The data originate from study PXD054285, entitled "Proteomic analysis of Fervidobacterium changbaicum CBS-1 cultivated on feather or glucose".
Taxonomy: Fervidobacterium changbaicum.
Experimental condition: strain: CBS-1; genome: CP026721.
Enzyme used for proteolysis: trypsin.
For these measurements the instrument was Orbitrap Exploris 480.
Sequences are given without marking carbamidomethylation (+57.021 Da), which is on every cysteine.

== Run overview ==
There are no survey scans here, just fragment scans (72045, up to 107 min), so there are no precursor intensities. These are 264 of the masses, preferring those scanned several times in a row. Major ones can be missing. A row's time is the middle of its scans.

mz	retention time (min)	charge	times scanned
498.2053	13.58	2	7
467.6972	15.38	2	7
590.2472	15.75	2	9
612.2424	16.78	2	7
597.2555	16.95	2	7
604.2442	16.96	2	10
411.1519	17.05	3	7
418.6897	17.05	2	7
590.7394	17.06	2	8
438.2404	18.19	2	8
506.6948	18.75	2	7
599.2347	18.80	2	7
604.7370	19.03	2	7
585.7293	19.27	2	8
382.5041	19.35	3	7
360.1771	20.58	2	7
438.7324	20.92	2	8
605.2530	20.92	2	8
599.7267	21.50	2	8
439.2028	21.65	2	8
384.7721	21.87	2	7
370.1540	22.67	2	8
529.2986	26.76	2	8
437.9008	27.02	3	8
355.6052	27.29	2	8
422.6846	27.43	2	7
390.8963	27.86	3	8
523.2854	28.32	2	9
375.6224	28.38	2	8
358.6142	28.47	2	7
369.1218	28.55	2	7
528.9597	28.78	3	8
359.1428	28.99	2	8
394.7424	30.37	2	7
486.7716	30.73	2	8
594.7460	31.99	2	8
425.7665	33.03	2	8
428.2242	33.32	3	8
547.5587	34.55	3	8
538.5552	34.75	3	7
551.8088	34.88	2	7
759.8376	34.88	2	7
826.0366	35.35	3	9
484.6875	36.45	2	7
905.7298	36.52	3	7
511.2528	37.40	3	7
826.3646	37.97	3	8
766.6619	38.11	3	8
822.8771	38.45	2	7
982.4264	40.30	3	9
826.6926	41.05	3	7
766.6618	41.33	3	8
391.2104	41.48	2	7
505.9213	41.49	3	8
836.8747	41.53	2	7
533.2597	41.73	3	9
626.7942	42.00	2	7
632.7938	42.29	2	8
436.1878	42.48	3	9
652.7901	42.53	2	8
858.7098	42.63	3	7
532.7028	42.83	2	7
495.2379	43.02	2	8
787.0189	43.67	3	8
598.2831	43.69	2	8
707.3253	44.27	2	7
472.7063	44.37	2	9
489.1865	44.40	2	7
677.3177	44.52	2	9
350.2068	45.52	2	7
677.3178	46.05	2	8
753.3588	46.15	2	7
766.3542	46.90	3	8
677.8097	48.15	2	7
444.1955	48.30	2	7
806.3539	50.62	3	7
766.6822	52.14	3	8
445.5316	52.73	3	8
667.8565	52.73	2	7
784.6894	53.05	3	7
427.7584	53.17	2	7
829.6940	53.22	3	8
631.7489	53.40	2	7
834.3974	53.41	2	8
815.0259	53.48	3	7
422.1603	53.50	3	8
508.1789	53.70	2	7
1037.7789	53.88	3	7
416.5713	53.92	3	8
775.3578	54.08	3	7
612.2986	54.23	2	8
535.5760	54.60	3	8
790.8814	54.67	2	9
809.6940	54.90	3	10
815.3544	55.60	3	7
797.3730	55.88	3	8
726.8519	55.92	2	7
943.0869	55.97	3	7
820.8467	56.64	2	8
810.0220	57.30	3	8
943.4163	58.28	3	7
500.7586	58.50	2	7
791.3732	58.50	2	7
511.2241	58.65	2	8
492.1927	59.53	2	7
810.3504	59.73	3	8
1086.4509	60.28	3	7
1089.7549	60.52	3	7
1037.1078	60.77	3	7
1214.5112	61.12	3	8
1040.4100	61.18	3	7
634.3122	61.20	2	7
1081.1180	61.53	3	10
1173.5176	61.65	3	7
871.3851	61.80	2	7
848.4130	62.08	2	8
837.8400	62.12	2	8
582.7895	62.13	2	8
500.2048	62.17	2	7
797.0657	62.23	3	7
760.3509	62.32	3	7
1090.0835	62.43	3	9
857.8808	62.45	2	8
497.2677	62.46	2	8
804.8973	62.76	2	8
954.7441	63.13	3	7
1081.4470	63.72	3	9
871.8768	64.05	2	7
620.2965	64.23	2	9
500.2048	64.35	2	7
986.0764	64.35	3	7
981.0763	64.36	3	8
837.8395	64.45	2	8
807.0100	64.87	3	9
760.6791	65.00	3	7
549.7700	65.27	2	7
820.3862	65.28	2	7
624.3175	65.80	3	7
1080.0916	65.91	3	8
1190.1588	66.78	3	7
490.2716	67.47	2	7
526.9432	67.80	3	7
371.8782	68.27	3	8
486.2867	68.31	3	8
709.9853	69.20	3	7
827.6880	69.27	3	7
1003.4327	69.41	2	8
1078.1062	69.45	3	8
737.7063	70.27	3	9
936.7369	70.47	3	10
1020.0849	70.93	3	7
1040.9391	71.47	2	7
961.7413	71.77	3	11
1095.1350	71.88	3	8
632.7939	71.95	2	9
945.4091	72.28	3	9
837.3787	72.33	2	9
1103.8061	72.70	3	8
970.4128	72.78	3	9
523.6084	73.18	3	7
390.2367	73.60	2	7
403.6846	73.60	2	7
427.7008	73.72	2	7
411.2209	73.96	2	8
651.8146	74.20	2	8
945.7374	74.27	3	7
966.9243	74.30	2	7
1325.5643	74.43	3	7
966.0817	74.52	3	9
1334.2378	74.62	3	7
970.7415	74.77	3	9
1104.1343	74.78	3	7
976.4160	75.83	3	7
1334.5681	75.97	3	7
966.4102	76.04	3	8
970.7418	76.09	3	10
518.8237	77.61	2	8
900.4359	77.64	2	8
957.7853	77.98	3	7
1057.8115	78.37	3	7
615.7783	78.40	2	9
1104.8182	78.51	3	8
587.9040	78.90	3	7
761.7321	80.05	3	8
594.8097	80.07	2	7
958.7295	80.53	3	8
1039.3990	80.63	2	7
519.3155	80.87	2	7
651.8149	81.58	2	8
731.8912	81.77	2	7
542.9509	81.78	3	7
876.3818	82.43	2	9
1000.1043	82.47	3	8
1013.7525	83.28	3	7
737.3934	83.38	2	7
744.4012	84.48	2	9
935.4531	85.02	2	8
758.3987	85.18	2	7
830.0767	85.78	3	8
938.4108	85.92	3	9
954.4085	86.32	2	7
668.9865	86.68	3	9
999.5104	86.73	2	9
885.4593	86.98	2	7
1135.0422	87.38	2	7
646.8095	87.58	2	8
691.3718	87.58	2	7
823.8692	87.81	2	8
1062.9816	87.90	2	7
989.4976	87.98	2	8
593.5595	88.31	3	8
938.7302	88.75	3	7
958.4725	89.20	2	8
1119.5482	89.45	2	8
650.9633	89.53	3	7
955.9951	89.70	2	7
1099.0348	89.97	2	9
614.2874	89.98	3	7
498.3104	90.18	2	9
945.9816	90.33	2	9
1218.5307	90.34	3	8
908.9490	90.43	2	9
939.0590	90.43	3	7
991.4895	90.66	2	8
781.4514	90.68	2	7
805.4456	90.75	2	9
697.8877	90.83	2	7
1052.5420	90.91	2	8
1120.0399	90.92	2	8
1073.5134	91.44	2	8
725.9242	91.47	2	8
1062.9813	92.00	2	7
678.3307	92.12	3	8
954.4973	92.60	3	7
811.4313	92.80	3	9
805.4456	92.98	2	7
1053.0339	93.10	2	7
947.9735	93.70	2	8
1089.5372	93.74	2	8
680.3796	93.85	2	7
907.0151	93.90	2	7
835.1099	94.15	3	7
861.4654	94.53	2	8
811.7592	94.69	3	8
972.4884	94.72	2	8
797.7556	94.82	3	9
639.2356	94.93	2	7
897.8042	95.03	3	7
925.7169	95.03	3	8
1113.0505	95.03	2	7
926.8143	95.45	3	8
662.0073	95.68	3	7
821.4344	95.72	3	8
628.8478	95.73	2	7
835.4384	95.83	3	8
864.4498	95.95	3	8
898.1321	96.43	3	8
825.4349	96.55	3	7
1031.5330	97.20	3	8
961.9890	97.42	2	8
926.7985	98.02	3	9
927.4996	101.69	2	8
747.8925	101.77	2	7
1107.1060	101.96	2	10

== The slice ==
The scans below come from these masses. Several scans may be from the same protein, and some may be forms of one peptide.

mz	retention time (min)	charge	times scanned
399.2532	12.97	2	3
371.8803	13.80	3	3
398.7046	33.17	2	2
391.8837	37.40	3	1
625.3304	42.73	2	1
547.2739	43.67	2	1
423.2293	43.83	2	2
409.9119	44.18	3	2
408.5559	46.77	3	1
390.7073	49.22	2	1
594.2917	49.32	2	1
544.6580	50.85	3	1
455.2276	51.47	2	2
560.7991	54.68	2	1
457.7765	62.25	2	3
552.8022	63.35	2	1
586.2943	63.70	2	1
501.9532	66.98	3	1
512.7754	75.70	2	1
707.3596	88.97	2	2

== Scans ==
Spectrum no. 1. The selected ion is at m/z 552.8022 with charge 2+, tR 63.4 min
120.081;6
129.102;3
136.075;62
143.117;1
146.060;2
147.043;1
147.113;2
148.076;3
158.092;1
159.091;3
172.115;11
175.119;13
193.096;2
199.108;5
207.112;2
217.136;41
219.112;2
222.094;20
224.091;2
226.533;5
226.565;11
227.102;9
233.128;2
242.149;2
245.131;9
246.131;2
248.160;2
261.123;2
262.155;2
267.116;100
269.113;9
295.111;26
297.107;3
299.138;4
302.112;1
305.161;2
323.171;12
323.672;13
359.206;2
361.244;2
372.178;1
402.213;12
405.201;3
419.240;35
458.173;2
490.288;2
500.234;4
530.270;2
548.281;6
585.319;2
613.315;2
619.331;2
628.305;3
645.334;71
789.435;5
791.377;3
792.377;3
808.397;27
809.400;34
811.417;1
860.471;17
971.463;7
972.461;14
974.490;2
Candidates:
#1 MIAGLEEITK (probable)
From: Sn-glycerol-3-phosphate ABC transporter ATP-binding protein UgpC (CBS1_00715, A0ABX5QPL4)
Ions assigned:
- y1, 147.113
- y2, 248.160
- y3, 361.244
- y4, 490.288
- y5, 619.331
- y7, 789.435
- y8, 860.471
- b2, 245.131
- y1-H2O, 129.102
- a2, 217.136
Probably mixed in: MYYPEPFR, 2+, precursor 551.75. Ions: y1 175.119, b2 295.111, y3 419.240, b3 458.173, y4 548.281, y5 645.334, y6 808.397, y7 971.463

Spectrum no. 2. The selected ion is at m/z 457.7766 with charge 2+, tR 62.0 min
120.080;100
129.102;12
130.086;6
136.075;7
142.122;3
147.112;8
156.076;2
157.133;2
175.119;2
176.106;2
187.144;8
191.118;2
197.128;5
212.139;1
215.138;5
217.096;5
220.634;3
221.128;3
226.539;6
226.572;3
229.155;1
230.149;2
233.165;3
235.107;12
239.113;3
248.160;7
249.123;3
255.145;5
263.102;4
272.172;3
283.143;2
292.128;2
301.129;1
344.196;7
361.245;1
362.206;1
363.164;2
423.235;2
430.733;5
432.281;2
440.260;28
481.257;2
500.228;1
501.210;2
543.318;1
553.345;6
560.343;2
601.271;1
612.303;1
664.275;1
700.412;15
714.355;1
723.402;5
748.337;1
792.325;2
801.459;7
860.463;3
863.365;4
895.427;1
Candidates:
#1 ITFLPAPR (confident)
From: pullulanase (pulA, A0ABX5QSC7)
Ions assigned:
- y1, 175.119
- y2, 272.172
- y4, 440.260
- y4²⁺, 220.634
- y5, 553.345
- y6, 700.412
- y7, 801.459
- b2, 215.138
- b3, 362.206
- y2-NH3, 255.145
- y4-NH3, 423.235
- b2-H2O, 197.128
- b3-H2O, 344.196
- a2, 187.144
- int. TF-CO, 221.128
- int. TF, 249.123
- immonium F, 120.080
Probably mixed in: FDFTHYQALTK, 3+, precursor 457.56. Ions: y1 147.112, y2 248.160, b2 263.102, y3 361.245, y4 432.281, y5 560.343, y6 723.402, y7 860.463

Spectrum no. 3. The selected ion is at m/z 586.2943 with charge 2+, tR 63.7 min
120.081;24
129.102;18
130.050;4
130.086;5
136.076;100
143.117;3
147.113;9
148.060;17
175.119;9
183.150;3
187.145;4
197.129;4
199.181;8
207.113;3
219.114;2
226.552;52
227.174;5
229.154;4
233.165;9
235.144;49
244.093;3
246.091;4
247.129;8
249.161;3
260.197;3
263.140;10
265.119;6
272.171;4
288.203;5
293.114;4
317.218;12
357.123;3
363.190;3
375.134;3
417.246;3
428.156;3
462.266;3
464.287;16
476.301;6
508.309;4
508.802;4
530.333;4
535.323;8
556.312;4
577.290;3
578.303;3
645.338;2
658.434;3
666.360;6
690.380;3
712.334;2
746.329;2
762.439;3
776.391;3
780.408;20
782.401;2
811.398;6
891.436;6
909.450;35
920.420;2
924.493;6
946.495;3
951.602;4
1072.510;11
Candidates:
#1 VYENMAFGLK (confident)
From: Sn-glycerol-3-phosphate ABC transporter ATP-binding protein UgpC (CBS1_00715, A0ABX5QPL4)
Ions assigned:
- y1, 147.113
- y2, 260.197
- y3, 317.218
- y4, 464.287
- y5, 535.323
- y6, 666.360
- y7, 780.408
- y8, 909.450
- y9, 1072.510
- b2, 263.140
- y1-H2O, 129.102
- y1-NH3, 130.086
- y8-H2O, 891.436
- a2, 235.144
- p-H2O²⁺, 577.290
- int. AF, 219.114
- int. EN, 244.093
- int. NM, 246.091
- int. YE-CO, 265.119
- int. YE, 293.114
- int. ENM-H2O, 357.123
- int. ENM, 375.134
- immonium F, 120.081
- immonium Y, 136.076

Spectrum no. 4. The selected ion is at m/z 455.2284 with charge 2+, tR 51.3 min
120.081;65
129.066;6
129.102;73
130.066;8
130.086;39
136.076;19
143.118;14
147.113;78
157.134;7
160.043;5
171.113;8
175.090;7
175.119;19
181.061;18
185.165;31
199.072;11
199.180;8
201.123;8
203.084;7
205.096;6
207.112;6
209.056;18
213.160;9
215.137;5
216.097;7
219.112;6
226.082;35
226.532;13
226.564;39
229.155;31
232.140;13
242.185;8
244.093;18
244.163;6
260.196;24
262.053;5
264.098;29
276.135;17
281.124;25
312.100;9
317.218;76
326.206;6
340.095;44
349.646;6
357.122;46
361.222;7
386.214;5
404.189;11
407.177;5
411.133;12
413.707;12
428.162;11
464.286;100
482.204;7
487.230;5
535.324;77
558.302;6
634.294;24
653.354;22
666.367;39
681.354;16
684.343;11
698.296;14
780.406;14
Compared with scan 3, the neutral mass is about 262.13 Da lighter. Shared peaks include scan 3's y1, y2, y3, y4, y5, y6 and y7.
Candidates:
#1 ENMAFGLK (confident)
From: Sn-glycerol-3-phosphate ABC transporter ATP-binding protein UgpC (CBS1_00715, A0ABX5QPL4)
Ions assigned:
- y1, 147.113
- y2, 260.196
- y3, 317.218
- y4, 464.286
- y5, 535.324
- y6, 666.367
- y7, 780.406
- b2, 244.093
- y1-H2O, 129.102
- y1-NH3, 130.086
- y2-H2O, 242.185
- b2-H2O, 226.082
- b3-H2O, 357.122
- b4-H2O, 428.162
- a2, 216.097
- int. GL-CO, 143.118
- int. GL, 171.113
- int. MA-CO, 175.090
- int. MA, 203.084
- int. FG, 205.096
- int. AF, 219.112
- int. AFG, 276.135
- int. MAFG, 407.177
- immonium F, 120.081

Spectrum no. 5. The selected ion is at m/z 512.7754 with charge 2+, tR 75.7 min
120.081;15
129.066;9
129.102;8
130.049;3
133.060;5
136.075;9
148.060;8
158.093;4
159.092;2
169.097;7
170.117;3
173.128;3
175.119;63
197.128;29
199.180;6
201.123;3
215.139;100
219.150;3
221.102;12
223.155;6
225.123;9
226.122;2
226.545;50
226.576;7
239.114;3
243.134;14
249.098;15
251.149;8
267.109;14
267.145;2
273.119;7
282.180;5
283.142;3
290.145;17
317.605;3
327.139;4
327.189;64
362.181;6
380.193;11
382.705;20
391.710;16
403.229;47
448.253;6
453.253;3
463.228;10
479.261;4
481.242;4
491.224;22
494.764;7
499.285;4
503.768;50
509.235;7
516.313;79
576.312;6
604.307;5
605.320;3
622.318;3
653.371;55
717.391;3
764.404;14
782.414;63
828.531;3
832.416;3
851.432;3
Candidates:
#1 EIEHLLDR (confident)
From: Sn-glycerol-3-phosphate ABC transporter ATP-binding protein UgpC (CBS1_00715, A0ABX5QPL4)
Ions assigned:
- y1, 175.119
- y2, 290.145
- y3, 403.229
- y4, 516.313
- y5, 653.371
- y5²⁺, 327.189
- y6, 782.414
- y6²⁺, 391.710
- y7²⁺, 448.253
- b2, 243.134
- b4, 509.235
- b5, 622.318
- y1-NH3, 158.093
- y2-NH3, 273.119
- y4-NH3, 499.285
- y6-H2O, 764.404
- y6-H2O²⁺, 382.705
- b2-H2O, 225.123
- b4-H2O, 491.224
- b5-H2O, 604.307
- b6-H2O, 717.391
- b7-H2O, 832.416
- a2, 215.139
- a4, 481.242
- p-H2O²⁺, 503.768
- int. HL-CO, 223.155
- int. EH-CO, 239.114
- int. EH-H2O, 249.098
- int. HL, 251.149
- int. EH, 267.109
- int. IEH-H2O, 362.181
- int. IEH, 380.193
- int. HLLD, 479.261

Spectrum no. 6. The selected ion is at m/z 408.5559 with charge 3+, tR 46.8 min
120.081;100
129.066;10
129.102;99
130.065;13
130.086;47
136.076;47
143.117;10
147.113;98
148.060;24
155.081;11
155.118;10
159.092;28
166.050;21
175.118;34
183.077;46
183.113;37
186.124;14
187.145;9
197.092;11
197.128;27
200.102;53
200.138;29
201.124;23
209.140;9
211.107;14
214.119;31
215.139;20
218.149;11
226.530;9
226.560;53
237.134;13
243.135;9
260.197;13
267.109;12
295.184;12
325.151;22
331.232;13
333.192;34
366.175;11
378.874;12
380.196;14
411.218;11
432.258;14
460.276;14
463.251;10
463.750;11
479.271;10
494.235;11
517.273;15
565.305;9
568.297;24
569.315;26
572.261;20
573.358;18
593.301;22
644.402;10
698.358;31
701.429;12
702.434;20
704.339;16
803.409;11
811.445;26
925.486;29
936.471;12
Candidates:
#1 AQVNLEHVWK (confident)
From: Sn-glycerol-3-phosphate ABC transporter ATP-binding protein UgpC (CBS1_00715, A0ABX5QPL4)
Ions assigned:
- y1, 147.113
- y2, 333.192
- y3, 432.258
- y4, 569.315
- y5, 698.358
- y6, 811.445
- y7, 925.486
- y7²⁺, 463.251
- b2, 200.102
- y1-H2O, 129.102
- y1-NH3, 130.086
- y9-NH3²⁺, 568.297
- b2-NH3, 183.077
- int. EHV, 366.175
- int. NLEH, 494.235
- immonium W, 159.092
- y7²⁺ M+1, 463.750

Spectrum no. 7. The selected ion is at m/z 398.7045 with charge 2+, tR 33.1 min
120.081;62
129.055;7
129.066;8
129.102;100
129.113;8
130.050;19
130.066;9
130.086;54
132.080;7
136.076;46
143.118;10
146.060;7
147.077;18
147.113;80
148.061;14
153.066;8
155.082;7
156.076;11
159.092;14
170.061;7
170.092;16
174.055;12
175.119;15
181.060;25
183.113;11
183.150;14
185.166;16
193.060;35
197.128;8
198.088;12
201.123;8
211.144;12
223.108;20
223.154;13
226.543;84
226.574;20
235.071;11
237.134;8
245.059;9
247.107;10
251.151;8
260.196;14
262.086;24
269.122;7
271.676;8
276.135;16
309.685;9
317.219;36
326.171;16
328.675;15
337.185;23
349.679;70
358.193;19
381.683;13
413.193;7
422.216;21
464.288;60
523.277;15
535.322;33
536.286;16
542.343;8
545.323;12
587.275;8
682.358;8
Compared with scan 4, the neutral mass is about 113.05 Da lighter. The peaks in common include that scan's y1, y2, y3, y4 and y5.
Candidates:
#1 NM(+15.99)AFGLK (confident)
From: Sn-glycerol-3-phosphate ABC transporter ATP-binding protein UgpC (CBS1_00715, A0ABX5QPL4)
Ions assigned:
- y1, 147.113
- y2, 260.196
- y3, 317.219
- y4, 464.288
- y5, 535.322
- y6, 682.358
- b2, 262.086
- y1-H2O, 129.102
- y1-NH3, 130.086
- b2-CH4SO, 198.088
- b2-NH3, 245.059
- b3-CH4SO, 269.122
- int. AFG, 276.135
- immonium F, 120.081

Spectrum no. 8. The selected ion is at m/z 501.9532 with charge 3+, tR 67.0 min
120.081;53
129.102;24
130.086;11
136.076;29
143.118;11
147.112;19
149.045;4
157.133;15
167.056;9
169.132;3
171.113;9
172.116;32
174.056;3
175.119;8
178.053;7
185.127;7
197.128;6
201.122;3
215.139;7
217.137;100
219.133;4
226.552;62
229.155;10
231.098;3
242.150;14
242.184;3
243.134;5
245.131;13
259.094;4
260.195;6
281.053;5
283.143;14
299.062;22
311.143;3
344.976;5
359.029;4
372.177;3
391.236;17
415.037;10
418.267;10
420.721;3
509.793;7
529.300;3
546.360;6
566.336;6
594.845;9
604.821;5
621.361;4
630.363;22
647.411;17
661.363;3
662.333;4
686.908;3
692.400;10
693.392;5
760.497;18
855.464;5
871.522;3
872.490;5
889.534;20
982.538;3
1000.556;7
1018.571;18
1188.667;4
Compared with scan 1, this peptide measures about 399.25 Da heavier. Recurring here: scan 1's b2 and y1. Shifted by that mass: that scan's y2 to 647.411 (y6 here), y3 to 760.497 (y7 here), y4 to 889.534 (y8 here), y5 to 1018.571 (y9 here), y7 to 1188.667 (y11 here).
Candidates:
#1 MIAGLEEITKGTIK (confident)
From: Sn-glycerol-3-phosphate ABC transporter ATP-binding protein UgpC (CBS1_00715, A0ABX5QPL4)
Ions assigned:
- y1, 147.112
- y2, 260.195
- y4, 418.267
- y5, 546.360
- y6, 647.411
- y7, 760.497
- y8, 889.534
- y9, 1018.571
- y9²⁺, 509.793
- y10²⁺, 566.336
- y11, 1188.667
- y11²⁺, 594.845
- y12²⁺, 630.363
- y13²⁺, 686.908
- b2, 245.131
- y1-H2O, 129.102
- y1-NH3, 130.086
- y2-H2O, 242.184
- y4-NH3²⁺, 201.122
- y8-H2O, 871.522
- y9-H2O, 1000.556
- y12-H2O²⁺, 621.361
- a2, 217.137
- int. IAG, 242.150
- int. LEE, 372.177

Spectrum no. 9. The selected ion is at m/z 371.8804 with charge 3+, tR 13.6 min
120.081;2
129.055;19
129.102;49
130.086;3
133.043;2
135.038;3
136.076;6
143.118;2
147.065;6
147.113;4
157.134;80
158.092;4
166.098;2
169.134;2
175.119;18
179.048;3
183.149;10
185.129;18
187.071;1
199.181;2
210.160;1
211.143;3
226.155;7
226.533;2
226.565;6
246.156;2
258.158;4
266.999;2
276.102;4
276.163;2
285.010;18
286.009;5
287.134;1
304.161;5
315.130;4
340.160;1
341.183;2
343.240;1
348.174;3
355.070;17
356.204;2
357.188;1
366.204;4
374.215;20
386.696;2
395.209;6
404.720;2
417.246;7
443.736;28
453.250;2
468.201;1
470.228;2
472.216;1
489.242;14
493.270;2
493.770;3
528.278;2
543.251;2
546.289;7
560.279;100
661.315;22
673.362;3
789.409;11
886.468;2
Candidates:
#1 KVPKDEIER (confident)
From: Sn-glycerol-3-phosphate ABC transporter ATP-binding protein UgpC (CBS1_00715, A0ABX5QPL4)
Ions assigned:
- y1, 175.119
- y2, 304.161
- y3, 417.246
- y4, 546.289
- y5, 661.315
- y6, 789.409
- y6²⁺, 395.209
- y7, 886.468
- y7²⁺, 443.736
- y8²⁺, 493.270
- y1-NH3, 158.092
- y2-NH3, 287.134
- y4-H2O, 528.278
- y6-NH3²⁺, 386.696
- b2-H2O, 210.160
- b2-NH3, 211.143
- b5-NH3²⁺, 276.163
- p-NH3³⁺, 366.204
- int. PKD, 341.183
- int. PKDE, 470.228

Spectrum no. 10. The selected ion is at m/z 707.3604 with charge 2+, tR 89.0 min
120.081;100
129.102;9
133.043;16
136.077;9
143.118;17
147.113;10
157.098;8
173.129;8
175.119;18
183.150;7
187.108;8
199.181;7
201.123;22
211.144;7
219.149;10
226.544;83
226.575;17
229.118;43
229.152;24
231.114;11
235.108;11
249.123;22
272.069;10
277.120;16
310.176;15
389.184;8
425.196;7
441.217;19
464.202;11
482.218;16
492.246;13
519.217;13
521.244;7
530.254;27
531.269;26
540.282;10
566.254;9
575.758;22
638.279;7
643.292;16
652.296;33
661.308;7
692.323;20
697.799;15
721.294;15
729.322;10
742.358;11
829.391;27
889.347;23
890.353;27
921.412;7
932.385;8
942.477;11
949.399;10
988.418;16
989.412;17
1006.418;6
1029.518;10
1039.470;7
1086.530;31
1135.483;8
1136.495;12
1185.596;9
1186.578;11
Candidates:
#1 IDVGSISAMVMYK (confident)
From: pullulanase (pulA, A0ABX5QSC7)
Ions assigned:
- y1, 147.113
- y2, 310.176
- y3, 441.217
- y4, 540.282
- y6, 742.358
- y7, 829.391
- y8, 942.477
- y9, 1029.518
- y10, 1086.530
- y11, 1185.596
- b2, 229.118
- y1-H2O, 129.102
- a2, 201.123
- int. SAMV, 389.184
- immonium Y, 136.077
Probably mixed in: EFFVCYFEDR, 2+, precursor 706.30. Ions: y1 175.119, b2 277.120, y4 566.254, y5 729.322, y6 889.347, y7 988.418, y8 1135.483

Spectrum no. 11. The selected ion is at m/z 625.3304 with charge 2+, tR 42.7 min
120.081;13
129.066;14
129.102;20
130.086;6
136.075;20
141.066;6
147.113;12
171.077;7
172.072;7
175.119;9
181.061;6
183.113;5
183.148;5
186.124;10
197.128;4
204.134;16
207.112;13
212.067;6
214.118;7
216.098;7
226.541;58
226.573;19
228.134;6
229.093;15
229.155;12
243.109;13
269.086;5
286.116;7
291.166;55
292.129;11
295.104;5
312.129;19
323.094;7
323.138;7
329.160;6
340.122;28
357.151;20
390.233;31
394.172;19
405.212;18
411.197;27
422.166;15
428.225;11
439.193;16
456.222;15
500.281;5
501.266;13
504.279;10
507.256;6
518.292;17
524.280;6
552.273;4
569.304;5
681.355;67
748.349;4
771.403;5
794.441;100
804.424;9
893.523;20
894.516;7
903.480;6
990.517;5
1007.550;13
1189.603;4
Candidates:
#1 AGNNVLYQVSGK (confident)
From: pullulanase (pulA, A0ABX5QSC7)
Ions assigned:
- y1, 147.113
- y2, 204.134
- y3, 291.166
- y4, 390.233
- y5, 518.292
- y6, 681.355
- y7, 794.441
- y9, 1007.550
- y9²⁺, 504.279
- b2, 129.066
- b3, 243.109
- b4, 357.151
- b5, 456.222
- b6, 569.304
- y1-H2O, 129.102
- y1-NH3, 130.086
- y2-H2O, 186.124
- y5-H2O, 500.281
- y5-NH3, 501.266
- y9-NH3, 990.517
- b4-NH3, 340.122
- b5-NH3, 439.193
- b6-NH3, 552.273
- a5, 428.225
- int. GN, 172.072
- int. NV, 214.118
- int. QV, 228.134
- int. NN, 229.093
- int. GNN, 286.116
- int. YQ, 292.129
- int. LYQ, 405.212
- immonium Y, 136.075

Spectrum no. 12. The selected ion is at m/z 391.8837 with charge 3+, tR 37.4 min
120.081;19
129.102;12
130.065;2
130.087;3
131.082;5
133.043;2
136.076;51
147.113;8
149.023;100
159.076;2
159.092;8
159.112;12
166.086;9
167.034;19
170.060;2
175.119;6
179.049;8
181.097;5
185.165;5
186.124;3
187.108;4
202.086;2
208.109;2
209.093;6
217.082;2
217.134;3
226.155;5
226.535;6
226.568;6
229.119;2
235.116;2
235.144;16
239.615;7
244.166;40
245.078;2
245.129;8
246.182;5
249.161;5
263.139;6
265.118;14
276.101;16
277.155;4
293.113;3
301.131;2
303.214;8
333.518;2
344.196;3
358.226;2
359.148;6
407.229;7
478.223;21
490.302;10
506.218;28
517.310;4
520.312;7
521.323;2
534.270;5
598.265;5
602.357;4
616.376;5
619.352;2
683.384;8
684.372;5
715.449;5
Candidates:
#1 GTWNVVVDKR (likely)
From: pullulanase (pulA, A0ABX5QSC7), if the peptide is right
Ions assigned:
- y1, 175.119
- y2, 303.214
- y4, 517.310
- y5, 616.376
- y6, 715.449
- y6²⁺, 358.226
- b2, 159.076
- a2, 131.082
- immonium W, 159.092

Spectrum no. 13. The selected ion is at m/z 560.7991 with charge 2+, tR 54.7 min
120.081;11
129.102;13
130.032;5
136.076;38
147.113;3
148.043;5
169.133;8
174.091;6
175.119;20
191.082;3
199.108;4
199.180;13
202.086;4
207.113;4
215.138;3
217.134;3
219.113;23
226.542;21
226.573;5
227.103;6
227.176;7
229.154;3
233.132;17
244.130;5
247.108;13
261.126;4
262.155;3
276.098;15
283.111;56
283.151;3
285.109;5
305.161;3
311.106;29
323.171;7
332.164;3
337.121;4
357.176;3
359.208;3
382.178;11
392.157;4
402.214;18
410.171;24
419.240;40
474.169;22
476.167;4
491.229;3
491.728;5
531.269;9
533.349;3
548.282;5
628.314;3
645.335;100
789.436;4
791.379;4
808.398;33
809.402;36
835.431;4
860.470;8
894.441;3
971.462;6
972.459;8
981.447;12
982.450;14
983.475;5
Relative to scan 1, the neutral mass is about 15.99 Da heavier. Recurring here: scan 1's y1, y7 and y8. Shifted by that mass: scan 1's b2 to 261.126.
Candidates:
#1 M(+15.99)IAGLEEITK (probable)
From: Sn-glycerol-3-phosphate ABC transporter ATP-binding protein UgpC (CBS1_00715, A0ABX5QPL4)
Ions assigned:
- y1, 147.113
- y7, 789.436
- y8, 860.470
- b2, 261.126
- b3, 332.164
- y1-H2O, 129.102
- a2, 233.132
Probably mixed in: M(+15.99)YYPEPFR, 2+, precursor 559.75. Ions: y1 175.119, b2 311.106, y3 419.240, b3 474.169, y4 548.282, y5 645.335, y6 808.398, y7 971.462

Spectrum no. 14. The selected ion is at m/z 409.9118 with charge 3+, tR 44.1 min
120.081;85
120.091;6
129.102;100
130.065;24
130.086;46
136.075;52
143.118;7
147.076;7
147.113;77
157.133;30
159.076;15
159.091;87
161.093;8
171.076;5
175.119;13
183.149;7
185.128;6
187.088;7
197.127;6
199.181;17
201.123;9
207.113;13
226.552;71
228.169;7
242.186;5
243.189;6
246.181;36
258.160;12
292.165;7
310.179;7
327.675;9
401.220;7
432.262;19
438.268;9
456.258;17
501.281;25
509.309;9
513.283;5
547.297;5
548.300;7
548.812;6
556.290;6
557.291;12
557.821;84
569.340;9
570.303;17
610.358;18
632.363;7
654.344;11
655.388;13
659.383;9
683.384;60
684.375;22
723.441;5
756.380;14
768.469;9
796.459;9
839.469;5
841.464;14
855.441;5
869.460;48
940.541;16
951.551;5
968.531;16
Candidates:
#1 IIRGEGGLWVK (confident)
From: Sn-glycerol-3-phosphate ABC transporter ATP-binding protein UgpC (CBS1_00715, A0ABX5QPL4)
Ions assigned:
- y1, 147.113
- y2, 246.181
- y3, 432.262
- y6, 659.383
- y9²⁺, 501.281
- y10²⁺, 557.821
- b5, 569.340
- b7, 683.384
- b8, 796.459
- y1-H2O, 129.102
- y1-NH3, 130.086
- y2-H2O, 228.169
- y10-H2O²⁺, 548.812
- a2, 199.181
- a7, 655.388
- a8, 768.469
- int. IRGE, 456.258
- immonium W, 159.091

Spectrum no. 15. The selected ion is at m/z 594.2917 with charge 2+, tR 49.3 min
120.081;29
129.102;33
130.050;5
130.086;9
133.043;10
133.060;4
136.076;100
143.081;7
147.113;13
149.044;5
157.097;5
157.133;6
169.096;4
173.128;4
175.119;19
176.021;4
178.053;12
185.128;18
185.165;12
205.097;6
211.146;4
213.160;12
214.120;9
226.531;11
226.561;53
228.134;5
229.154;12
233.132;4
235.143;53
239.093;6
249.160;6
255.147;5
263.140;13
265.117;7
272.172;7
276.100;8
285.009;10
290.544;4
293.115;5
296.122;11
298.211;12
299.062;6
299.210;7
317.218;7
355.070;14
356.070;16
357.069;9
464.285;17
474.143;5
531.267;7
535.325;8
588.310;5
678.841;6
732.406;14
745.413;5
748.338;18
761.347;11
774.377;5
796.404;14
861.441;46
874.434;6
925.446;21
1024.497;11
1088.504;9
Compared with scan 3, this peptide measures about 15.99 Da heavier. Recurring here: scan 3's b2, y1, y3, y4 and y5. Moved by the same mass: scan 3's y7 to 796.404, y8 to 925.446, y9 to 1088.504.
Candidates:
#1 VYENM(+15.99)AFGLK (confident)
From: Sn-glycerol-3-phosphate ABC transporter ATP-binding protein UgpC (CBS1_00715, A0ABX5QPL4)
Ions assigned:
- y1, 147.113
- y3, 317.218
- y4, 464.285
- y5, 535.325
- y7, 796.404
- y8, 925.446
- y9, 1088.504
- b2, 263.140
- y1-H2O, 129.102
- y1-NH3, 130.086
- y3-H2O, 299.210
- y7-CH4SO, 732.406
- y8-CH4SO, 861.441
- a2, 235.143
- immonium F, 120.081
- immonium Y, 136.076

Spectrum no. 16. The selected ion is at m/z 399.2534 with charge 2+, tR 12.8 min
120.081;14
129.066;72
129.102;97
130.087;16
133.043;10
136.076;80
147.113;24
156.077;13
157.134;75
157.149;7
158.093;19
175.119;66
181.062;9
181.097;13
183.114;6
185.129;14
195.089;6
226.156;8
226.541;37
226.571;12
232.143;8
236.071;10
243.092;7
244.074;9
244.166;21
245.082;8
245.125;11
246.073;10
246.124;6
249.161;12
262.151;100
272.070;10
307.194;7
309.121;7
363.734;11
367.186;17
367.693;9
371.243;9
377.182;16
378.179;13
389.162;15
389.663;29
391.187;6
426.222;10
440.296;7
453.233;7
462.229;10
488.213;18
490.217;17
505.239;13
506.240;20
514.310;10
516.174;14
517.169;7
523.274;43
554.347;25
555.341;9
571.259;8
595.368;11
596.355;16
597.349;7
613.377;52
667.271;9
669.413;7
Candidates:
#1 AIVRNPK (confident)
From: Sn-glycerol-3-phosphate ABC transporter ATP-binding protein UgpC (CBS1_00715, A0ABX5QPL4)
Ions assigned:
- y1, 147.113
- y2, 244.166
- y4, 514.310
- y5, 613.377
- y5²⁺, 307.194
- y6²⁺, 363.734
- b2, 185.129
- b4, 440.296
- b5, 554.347
- y1-H2O, 129.102
- y1-NH3, 130.087
- y2-H2O, 226.156
- y5-NH3, 596.355
- a2, 157.134

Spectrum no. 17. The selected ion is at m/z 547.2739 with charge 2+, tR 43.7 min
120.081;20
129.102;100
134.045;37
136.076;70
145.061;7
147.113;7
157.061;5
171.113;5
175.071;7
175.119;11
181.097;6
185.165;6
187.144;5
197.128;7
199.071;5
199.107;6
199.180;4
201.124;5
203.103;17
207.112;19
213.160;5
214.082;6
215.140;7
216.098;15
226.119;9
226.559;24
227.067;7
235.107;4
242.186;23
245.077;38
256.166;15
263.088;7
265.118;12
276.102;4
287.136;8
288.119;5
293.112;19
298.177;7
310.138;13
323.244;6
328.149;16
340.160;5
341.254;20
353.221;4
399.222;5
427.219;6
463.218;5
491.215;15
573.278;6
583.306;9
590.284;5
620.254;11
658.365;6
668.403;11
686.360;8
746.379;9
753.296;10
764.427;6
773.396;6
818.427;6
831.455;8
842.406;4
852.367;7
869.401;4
Candidates:
#1 LKVPTEYED (confident)
From: Sn-glycerol-3-phosphate ABC transporter ATP-binding protein UgpC (CBS1_00715, A0ABX5QPL4)
Ions assigned:
- y1, 134.045
- y2, 263.088
- y6, 753.296
- y7, 852.367
- b2, 242.186
- b3, 341.254
- b6, 668.403
- b7, 831.455
- y2-H2O, 245.077
- b3-H2O, 323.244
- int. VPT, 298.177
- int. PTE-H2O, 310.138
- int. PTE, 328.149
- int. VPTE, 427.219
- int. PTEY, 491.215
- int. PTEYE, 620.254
- immonium Y, 136.076

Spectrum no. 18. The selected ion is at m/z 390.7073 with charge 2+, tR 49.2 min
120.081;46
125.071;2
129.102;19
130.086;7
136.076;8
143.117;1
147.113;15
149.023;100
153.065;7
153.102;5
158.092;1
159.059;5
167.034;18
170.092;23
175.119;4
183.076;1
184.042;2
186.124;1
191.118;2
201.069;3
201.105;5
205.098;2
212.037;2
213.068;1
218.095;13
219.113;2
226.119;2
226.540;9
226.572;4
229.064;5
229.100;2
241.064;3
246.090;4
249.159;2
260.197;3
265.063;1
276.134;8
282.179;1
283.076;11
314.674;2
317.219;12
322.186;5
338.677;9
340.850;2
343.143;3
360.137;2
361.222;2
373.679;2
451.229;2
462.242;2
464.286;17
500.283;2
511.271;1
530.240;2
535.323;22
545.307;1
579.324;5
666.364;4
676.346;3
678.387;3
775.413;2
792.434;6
Against scan 7, this peptide measures about 15.99 Da lighter. Shared peaks include scan 7's y1, y2, y3, y4 and y5. Shifted by that mass: that scan's b2 to 246.090, y6 to 666.364.
Candidates:
#1 NMAFGLK (confident)
From: Sn-glycerol-3-phosphate ABC transporter ATP-binding protein UgpC (CBS1_00715, A0ABX5QPL4)
Ions assigned:
- y1, 147.113
- y2, 260.197
- y3, 317.219
- y4, 464.286
- y5, 535.323
- y6, 666.364
- b2, 246.090
- y1-H2O, 129.102
- y1-NH3, 130.086
- b2-NH3, 229.064
- a2, 218.095
- int. AFG, 276.134
- immonium F, 120.081

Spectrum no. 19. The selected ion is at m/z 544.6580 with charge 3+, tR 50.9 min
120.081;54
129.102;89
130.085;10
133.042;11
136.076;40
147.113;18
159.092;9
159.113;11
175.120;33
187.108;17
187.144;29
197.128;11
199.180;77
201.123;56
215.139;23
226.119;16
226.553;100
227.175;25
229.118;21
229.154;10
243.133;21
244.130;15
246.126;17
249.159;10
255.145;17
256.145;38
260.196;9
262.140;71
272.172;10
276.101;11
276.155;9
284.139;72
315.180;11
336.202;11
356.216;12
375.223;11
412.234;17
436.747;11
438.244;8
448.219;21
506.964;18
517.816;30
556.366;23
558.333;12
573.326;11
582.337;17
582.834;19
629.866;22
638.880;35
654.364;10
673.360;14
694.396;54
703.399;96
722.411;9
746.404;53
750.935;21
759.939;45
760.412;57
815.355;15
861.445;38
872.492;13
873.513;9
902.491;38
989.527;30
Candidates:
#1 ILEIEHLLDRKPR (confident)
From: Sn-glycerol-3-phosphate ABC transporter ATP-binding protein UgpC (CBS1_00715, A0ABX5QPL4)
Ions assigned:
- y1, 175.120
- y2, 272.172
- y4, 556.366
- y5²⁺, 336.202
- y8²⁺, 517.816
- y9²⁺, 582.337
- y10²⁺, 638.880
- y11²⁺, 703.399
- y12²⁺, 759.939
- y12³⁺, 506.964
- b2, 227.175
- b3, 356.216
- y2-NH3, 255.145
- y5-NH3, 654.364
- y9-H2O²⁺, 573.326
- y10-H2O²⁺, 629.866
- y11-H2O²⁺, 694.396
- y12-H2O²⁺, 750.935
- a2, 199.180
- y9²⁺ M+1, 582.834
Probably mixed in: VSGVSEELLR, 2+, precursor 544.80. Ions: b2 187.108, b3 244.130, y6 746.404, y8 902.491, y9 989.527

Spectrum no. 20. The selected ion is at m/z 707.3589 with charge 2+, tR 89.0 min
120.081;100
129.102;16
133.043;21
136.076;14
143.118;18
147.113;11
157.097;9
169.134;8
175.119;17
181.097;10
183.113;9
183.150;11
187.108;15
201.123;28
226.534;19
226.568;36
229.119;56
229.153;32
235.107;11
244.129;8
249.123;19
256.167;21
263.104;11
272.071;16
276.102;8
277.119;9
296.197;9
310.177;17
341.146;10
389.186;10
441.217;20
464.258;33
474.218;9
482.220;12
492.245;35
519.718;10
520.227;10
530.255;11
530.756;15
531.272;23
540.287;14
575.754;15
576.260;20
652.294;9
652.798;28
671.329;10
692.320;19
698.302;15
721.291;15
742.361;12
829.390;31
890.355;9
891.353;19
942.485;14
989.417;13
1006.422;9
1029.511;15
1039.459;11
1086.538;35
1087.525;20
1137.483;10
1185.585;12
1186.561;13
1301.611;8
The same precursor as scan 10 and at about the same time. The peaks in common include that scan's y3, y4, y6, y7, y8, y9, y10 and y11.
Candidates:
#1 IDVGSISAMVMYK (confident)
From: pullulanase (pulA, A0ABX5QSC7)
Ions assigned:
- y1, 147.113
- y2, 310.177
- y3, 441.217
- y4, 540.287
- y5, 671.329
- y6, 742.361
- y7, 829.390
- y8, 942.485
- y9, 1029.511
- y10, 1086.538
- y11, 1185.585
- b2, 229.119
- y1-H2O, 129.102
- a2, 201.123
- int. VGS, 244.129
- int. SAMV, 389.186
- immonium Y, 136.076

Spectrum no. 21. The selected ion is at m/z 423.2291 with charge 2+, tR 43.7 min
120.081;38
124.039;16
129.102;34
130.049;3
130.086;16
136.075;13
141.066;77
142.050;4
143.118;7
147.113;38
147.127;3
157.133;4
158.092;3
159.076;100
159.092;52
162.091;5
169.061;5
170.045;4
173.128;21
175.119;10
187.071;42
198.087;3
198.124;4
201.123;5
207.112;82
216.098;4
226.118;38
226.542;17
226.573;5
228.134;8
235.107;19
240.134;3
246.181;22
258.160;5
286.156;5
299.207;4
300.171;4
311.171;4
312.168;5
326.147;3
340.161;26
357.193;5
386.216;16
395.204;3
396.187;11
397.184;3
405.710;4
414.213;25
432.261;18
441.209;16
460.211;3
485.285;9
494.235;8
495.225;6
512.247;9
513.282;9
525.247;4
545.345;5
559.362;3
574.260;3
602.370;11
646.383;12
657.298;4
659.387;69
Compared with scan 14, the neutral mass is about 382.27 Da lighter. Recurring here: scan 14's y1, y2, y3 and y6. Moved by the same mass: scan 14's b5 to 187.071 (b2 here).
Candidates:
#1 GEGGLWVK (confident)
From: Sn-glycerol-3-phosphate ABC transporter ATP-binding protein UgpC (CBS1_00715, A0ABX5QPL4)
Ions assigned:
- y1, 147.113
- y2, 246.181
- y3, 432.261
- y4, 545.345
- y5, 602.370
- y6, 659.387
- b2, 187.071
- y1-H2O, 129.102
- y1-NH3, 130.086
- b2-H2O, 169.061
- b5-H2O, 396.187
- a2, 159.076
- a3, 216.098
- int. GGL, 228.134
- int. GLW, 357.193
- int. GGLW, 414.213
- immonium W, 159.092

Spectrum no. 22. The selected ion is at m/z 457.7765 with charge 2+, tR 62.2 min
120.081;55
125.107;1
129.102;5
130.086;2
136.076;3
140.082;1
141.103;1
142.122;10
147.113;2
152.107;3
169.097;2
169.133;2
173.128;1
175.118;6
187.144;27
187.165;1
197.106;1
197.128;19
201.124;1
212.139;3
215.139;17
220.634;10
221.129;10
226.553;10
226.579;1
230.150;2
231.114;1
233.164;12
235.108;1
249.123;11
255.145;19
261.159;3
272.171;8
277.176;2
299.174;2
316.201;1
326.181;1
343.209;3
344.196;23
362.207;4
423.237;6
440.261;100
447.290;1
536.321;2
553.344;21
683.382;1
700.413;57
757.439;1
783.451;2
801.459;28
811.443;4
Same precursor as scan 2 and at about the same time. Shared peaks include that scan's b3, y1, y2, y4, y4²⁺, y5, y6 and y7.
Candidates:
#1 ITFLPAPR (confident)
From: pullulanase (pulA, A0ABX5QSC7)
Ions assigned:
- y1, 175.118
- y2, 272.171
- y3, 343.209
- y4, 440.261
- y4²⁺, 220.634
- y5, 553.344
- y5²⁺, 277.176
- y6, 700.413
- y7, 801.459
- b2, 215.139
- b3, 362.207
- y2-NH3, 255.145
- y3-NH3, 326.181
- y4-NH3, 423.237
- y5-NH3, 536.321
- y6-NH3, 683.382
- y7-H2O, 783.451
- b2-H2O, 197.128
- b3-H2O, 344.196
- a2, 187.144
- int. PA-CO, 141.103
- int. PA, 169.097
- int. TF-CO, 221.129
- int. TF-H2O, 231.114
- int. FL-CO, 233.164
- int. TF, 249.123
- int. FL, 261.159
- immonium F, 120.081

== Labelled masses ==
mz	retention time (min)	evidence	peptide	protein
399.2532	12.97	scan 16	AIVRNPK	Sn-glycerol-3-phosphate ABC transporter ATP-binding protein UgpC (A0ABX5QPL4)
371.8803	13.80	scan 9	KVPKDEIER	Sn-glycerol-3-phosphate ABC transporter ATP-binding protein UgpC (A0ABX5QPL4)
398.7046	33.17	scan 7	NM(+15.99)AFGLK	Sn-glycerol-3-phosphate ABC transporter ATP-binding protein UgpC (A0ABX5QPL4)
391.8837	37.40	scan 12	GTWNVVVDKR (uncertain)	pulA, if the peptide is right
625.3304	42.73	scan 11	AGNNVLYQVSGK	pulA
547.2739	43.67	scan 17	LKVPTEYED	Sn-glycerol-3-phosphate ABC transporter ATP-binding protein UgpC (A0ABX5QPL4)
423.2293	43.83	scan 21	GEGGLWVK	Sn-glycerol-3-phosphate ABC transporter ATP-binding protein UgpC (A0ABX5QPL4)
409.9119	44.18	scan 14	IIRGEGGLWVK	Sn-glycerol-3-phosphate ABC transporter ATP-binding protein UgpC (A0ABX5QPL4)
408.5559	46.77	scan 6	AQVNLEHVWK	Sn-glycerol-3-phosphate ABC transporter ATP-binding protein UgpC (A0ABX5QPL4)
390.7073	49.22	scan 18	NMAFGLK	Sn-glycerol-3-phosphate ABC transporter ATP-binding protein UgpC (A0ABX5QPL4)
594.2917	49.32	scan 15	VYENM(+15.99)AFGLK	Sn-glycerol-3-phosphate ABC transporter ATP-binding protein UgpC (A0ABX5QPL4)
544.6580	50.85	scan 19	ILEIEHLLDRKPR	Sn-glycerol-3-phosphate ABC transporter ATP-binding protein UgpC (A0ABX5QPL4)
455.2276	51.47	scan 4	ENMAFGLK	Sn-glycerol-3-phosphate ABC transporter ATP-binding protein UgpC (A0ABX5QPL4)
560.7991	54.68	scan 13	M(+15.99)IAGLEEITK	Sn-glycerol-3-phosphate ABC transporter ATP-binding protein UgpC (A0ABX5QPL4)
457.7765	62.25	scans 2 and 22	ITFLPAPR	pulA
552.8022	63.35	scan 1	MIAGLEEITK	Sn-glycerol-3-phosphate ABC transporter ATP-binding protein UgpC (A0ABX5QPL4)
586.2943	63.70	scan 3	VYENMAFGLK	Sn-glycerol-3-phosphate ABC transporter ATP-binding protein UgpC (A0ABX5QPL4)
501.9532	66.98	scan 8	MIAGLEEITKGTIK	Sn-glycerol-3-phosphate ABC transporter ATP-binding protein UgpC (A0ABX5QPL4)
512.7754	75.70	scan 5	EIEHLLDR	Sn-glycerol-3-phosphate ABC transporter ATP-binding protein UgpC (A0ABX5QPL4)
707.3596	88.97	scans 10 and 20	IDVGSISAMVMYK	pulA

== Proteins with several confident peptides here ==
- Scans 1, 3, 4, 5, 6, 7, 8, 9, 13, 14, 15, 16, 17, 18, 19 and 21: 13 peptides of Sn-glycerol-3-phosphate ABC transporter ATP-binding protein UgpC (CBS1_00715, A0ABX5QPL4). These scans cover residues 2-11, 49-62, 93-102, 105-113, 121-133, 148-154, 247-257 and 263-271 of its 369 residues.
- Scans 2, 10, 11, 20 and 22: 3 peptides of pullulanase (pulA, A0ABX5QSC7). These scans cover residues 770-777 and 823-847 of its 849 residues. Scan 12 may belong here too.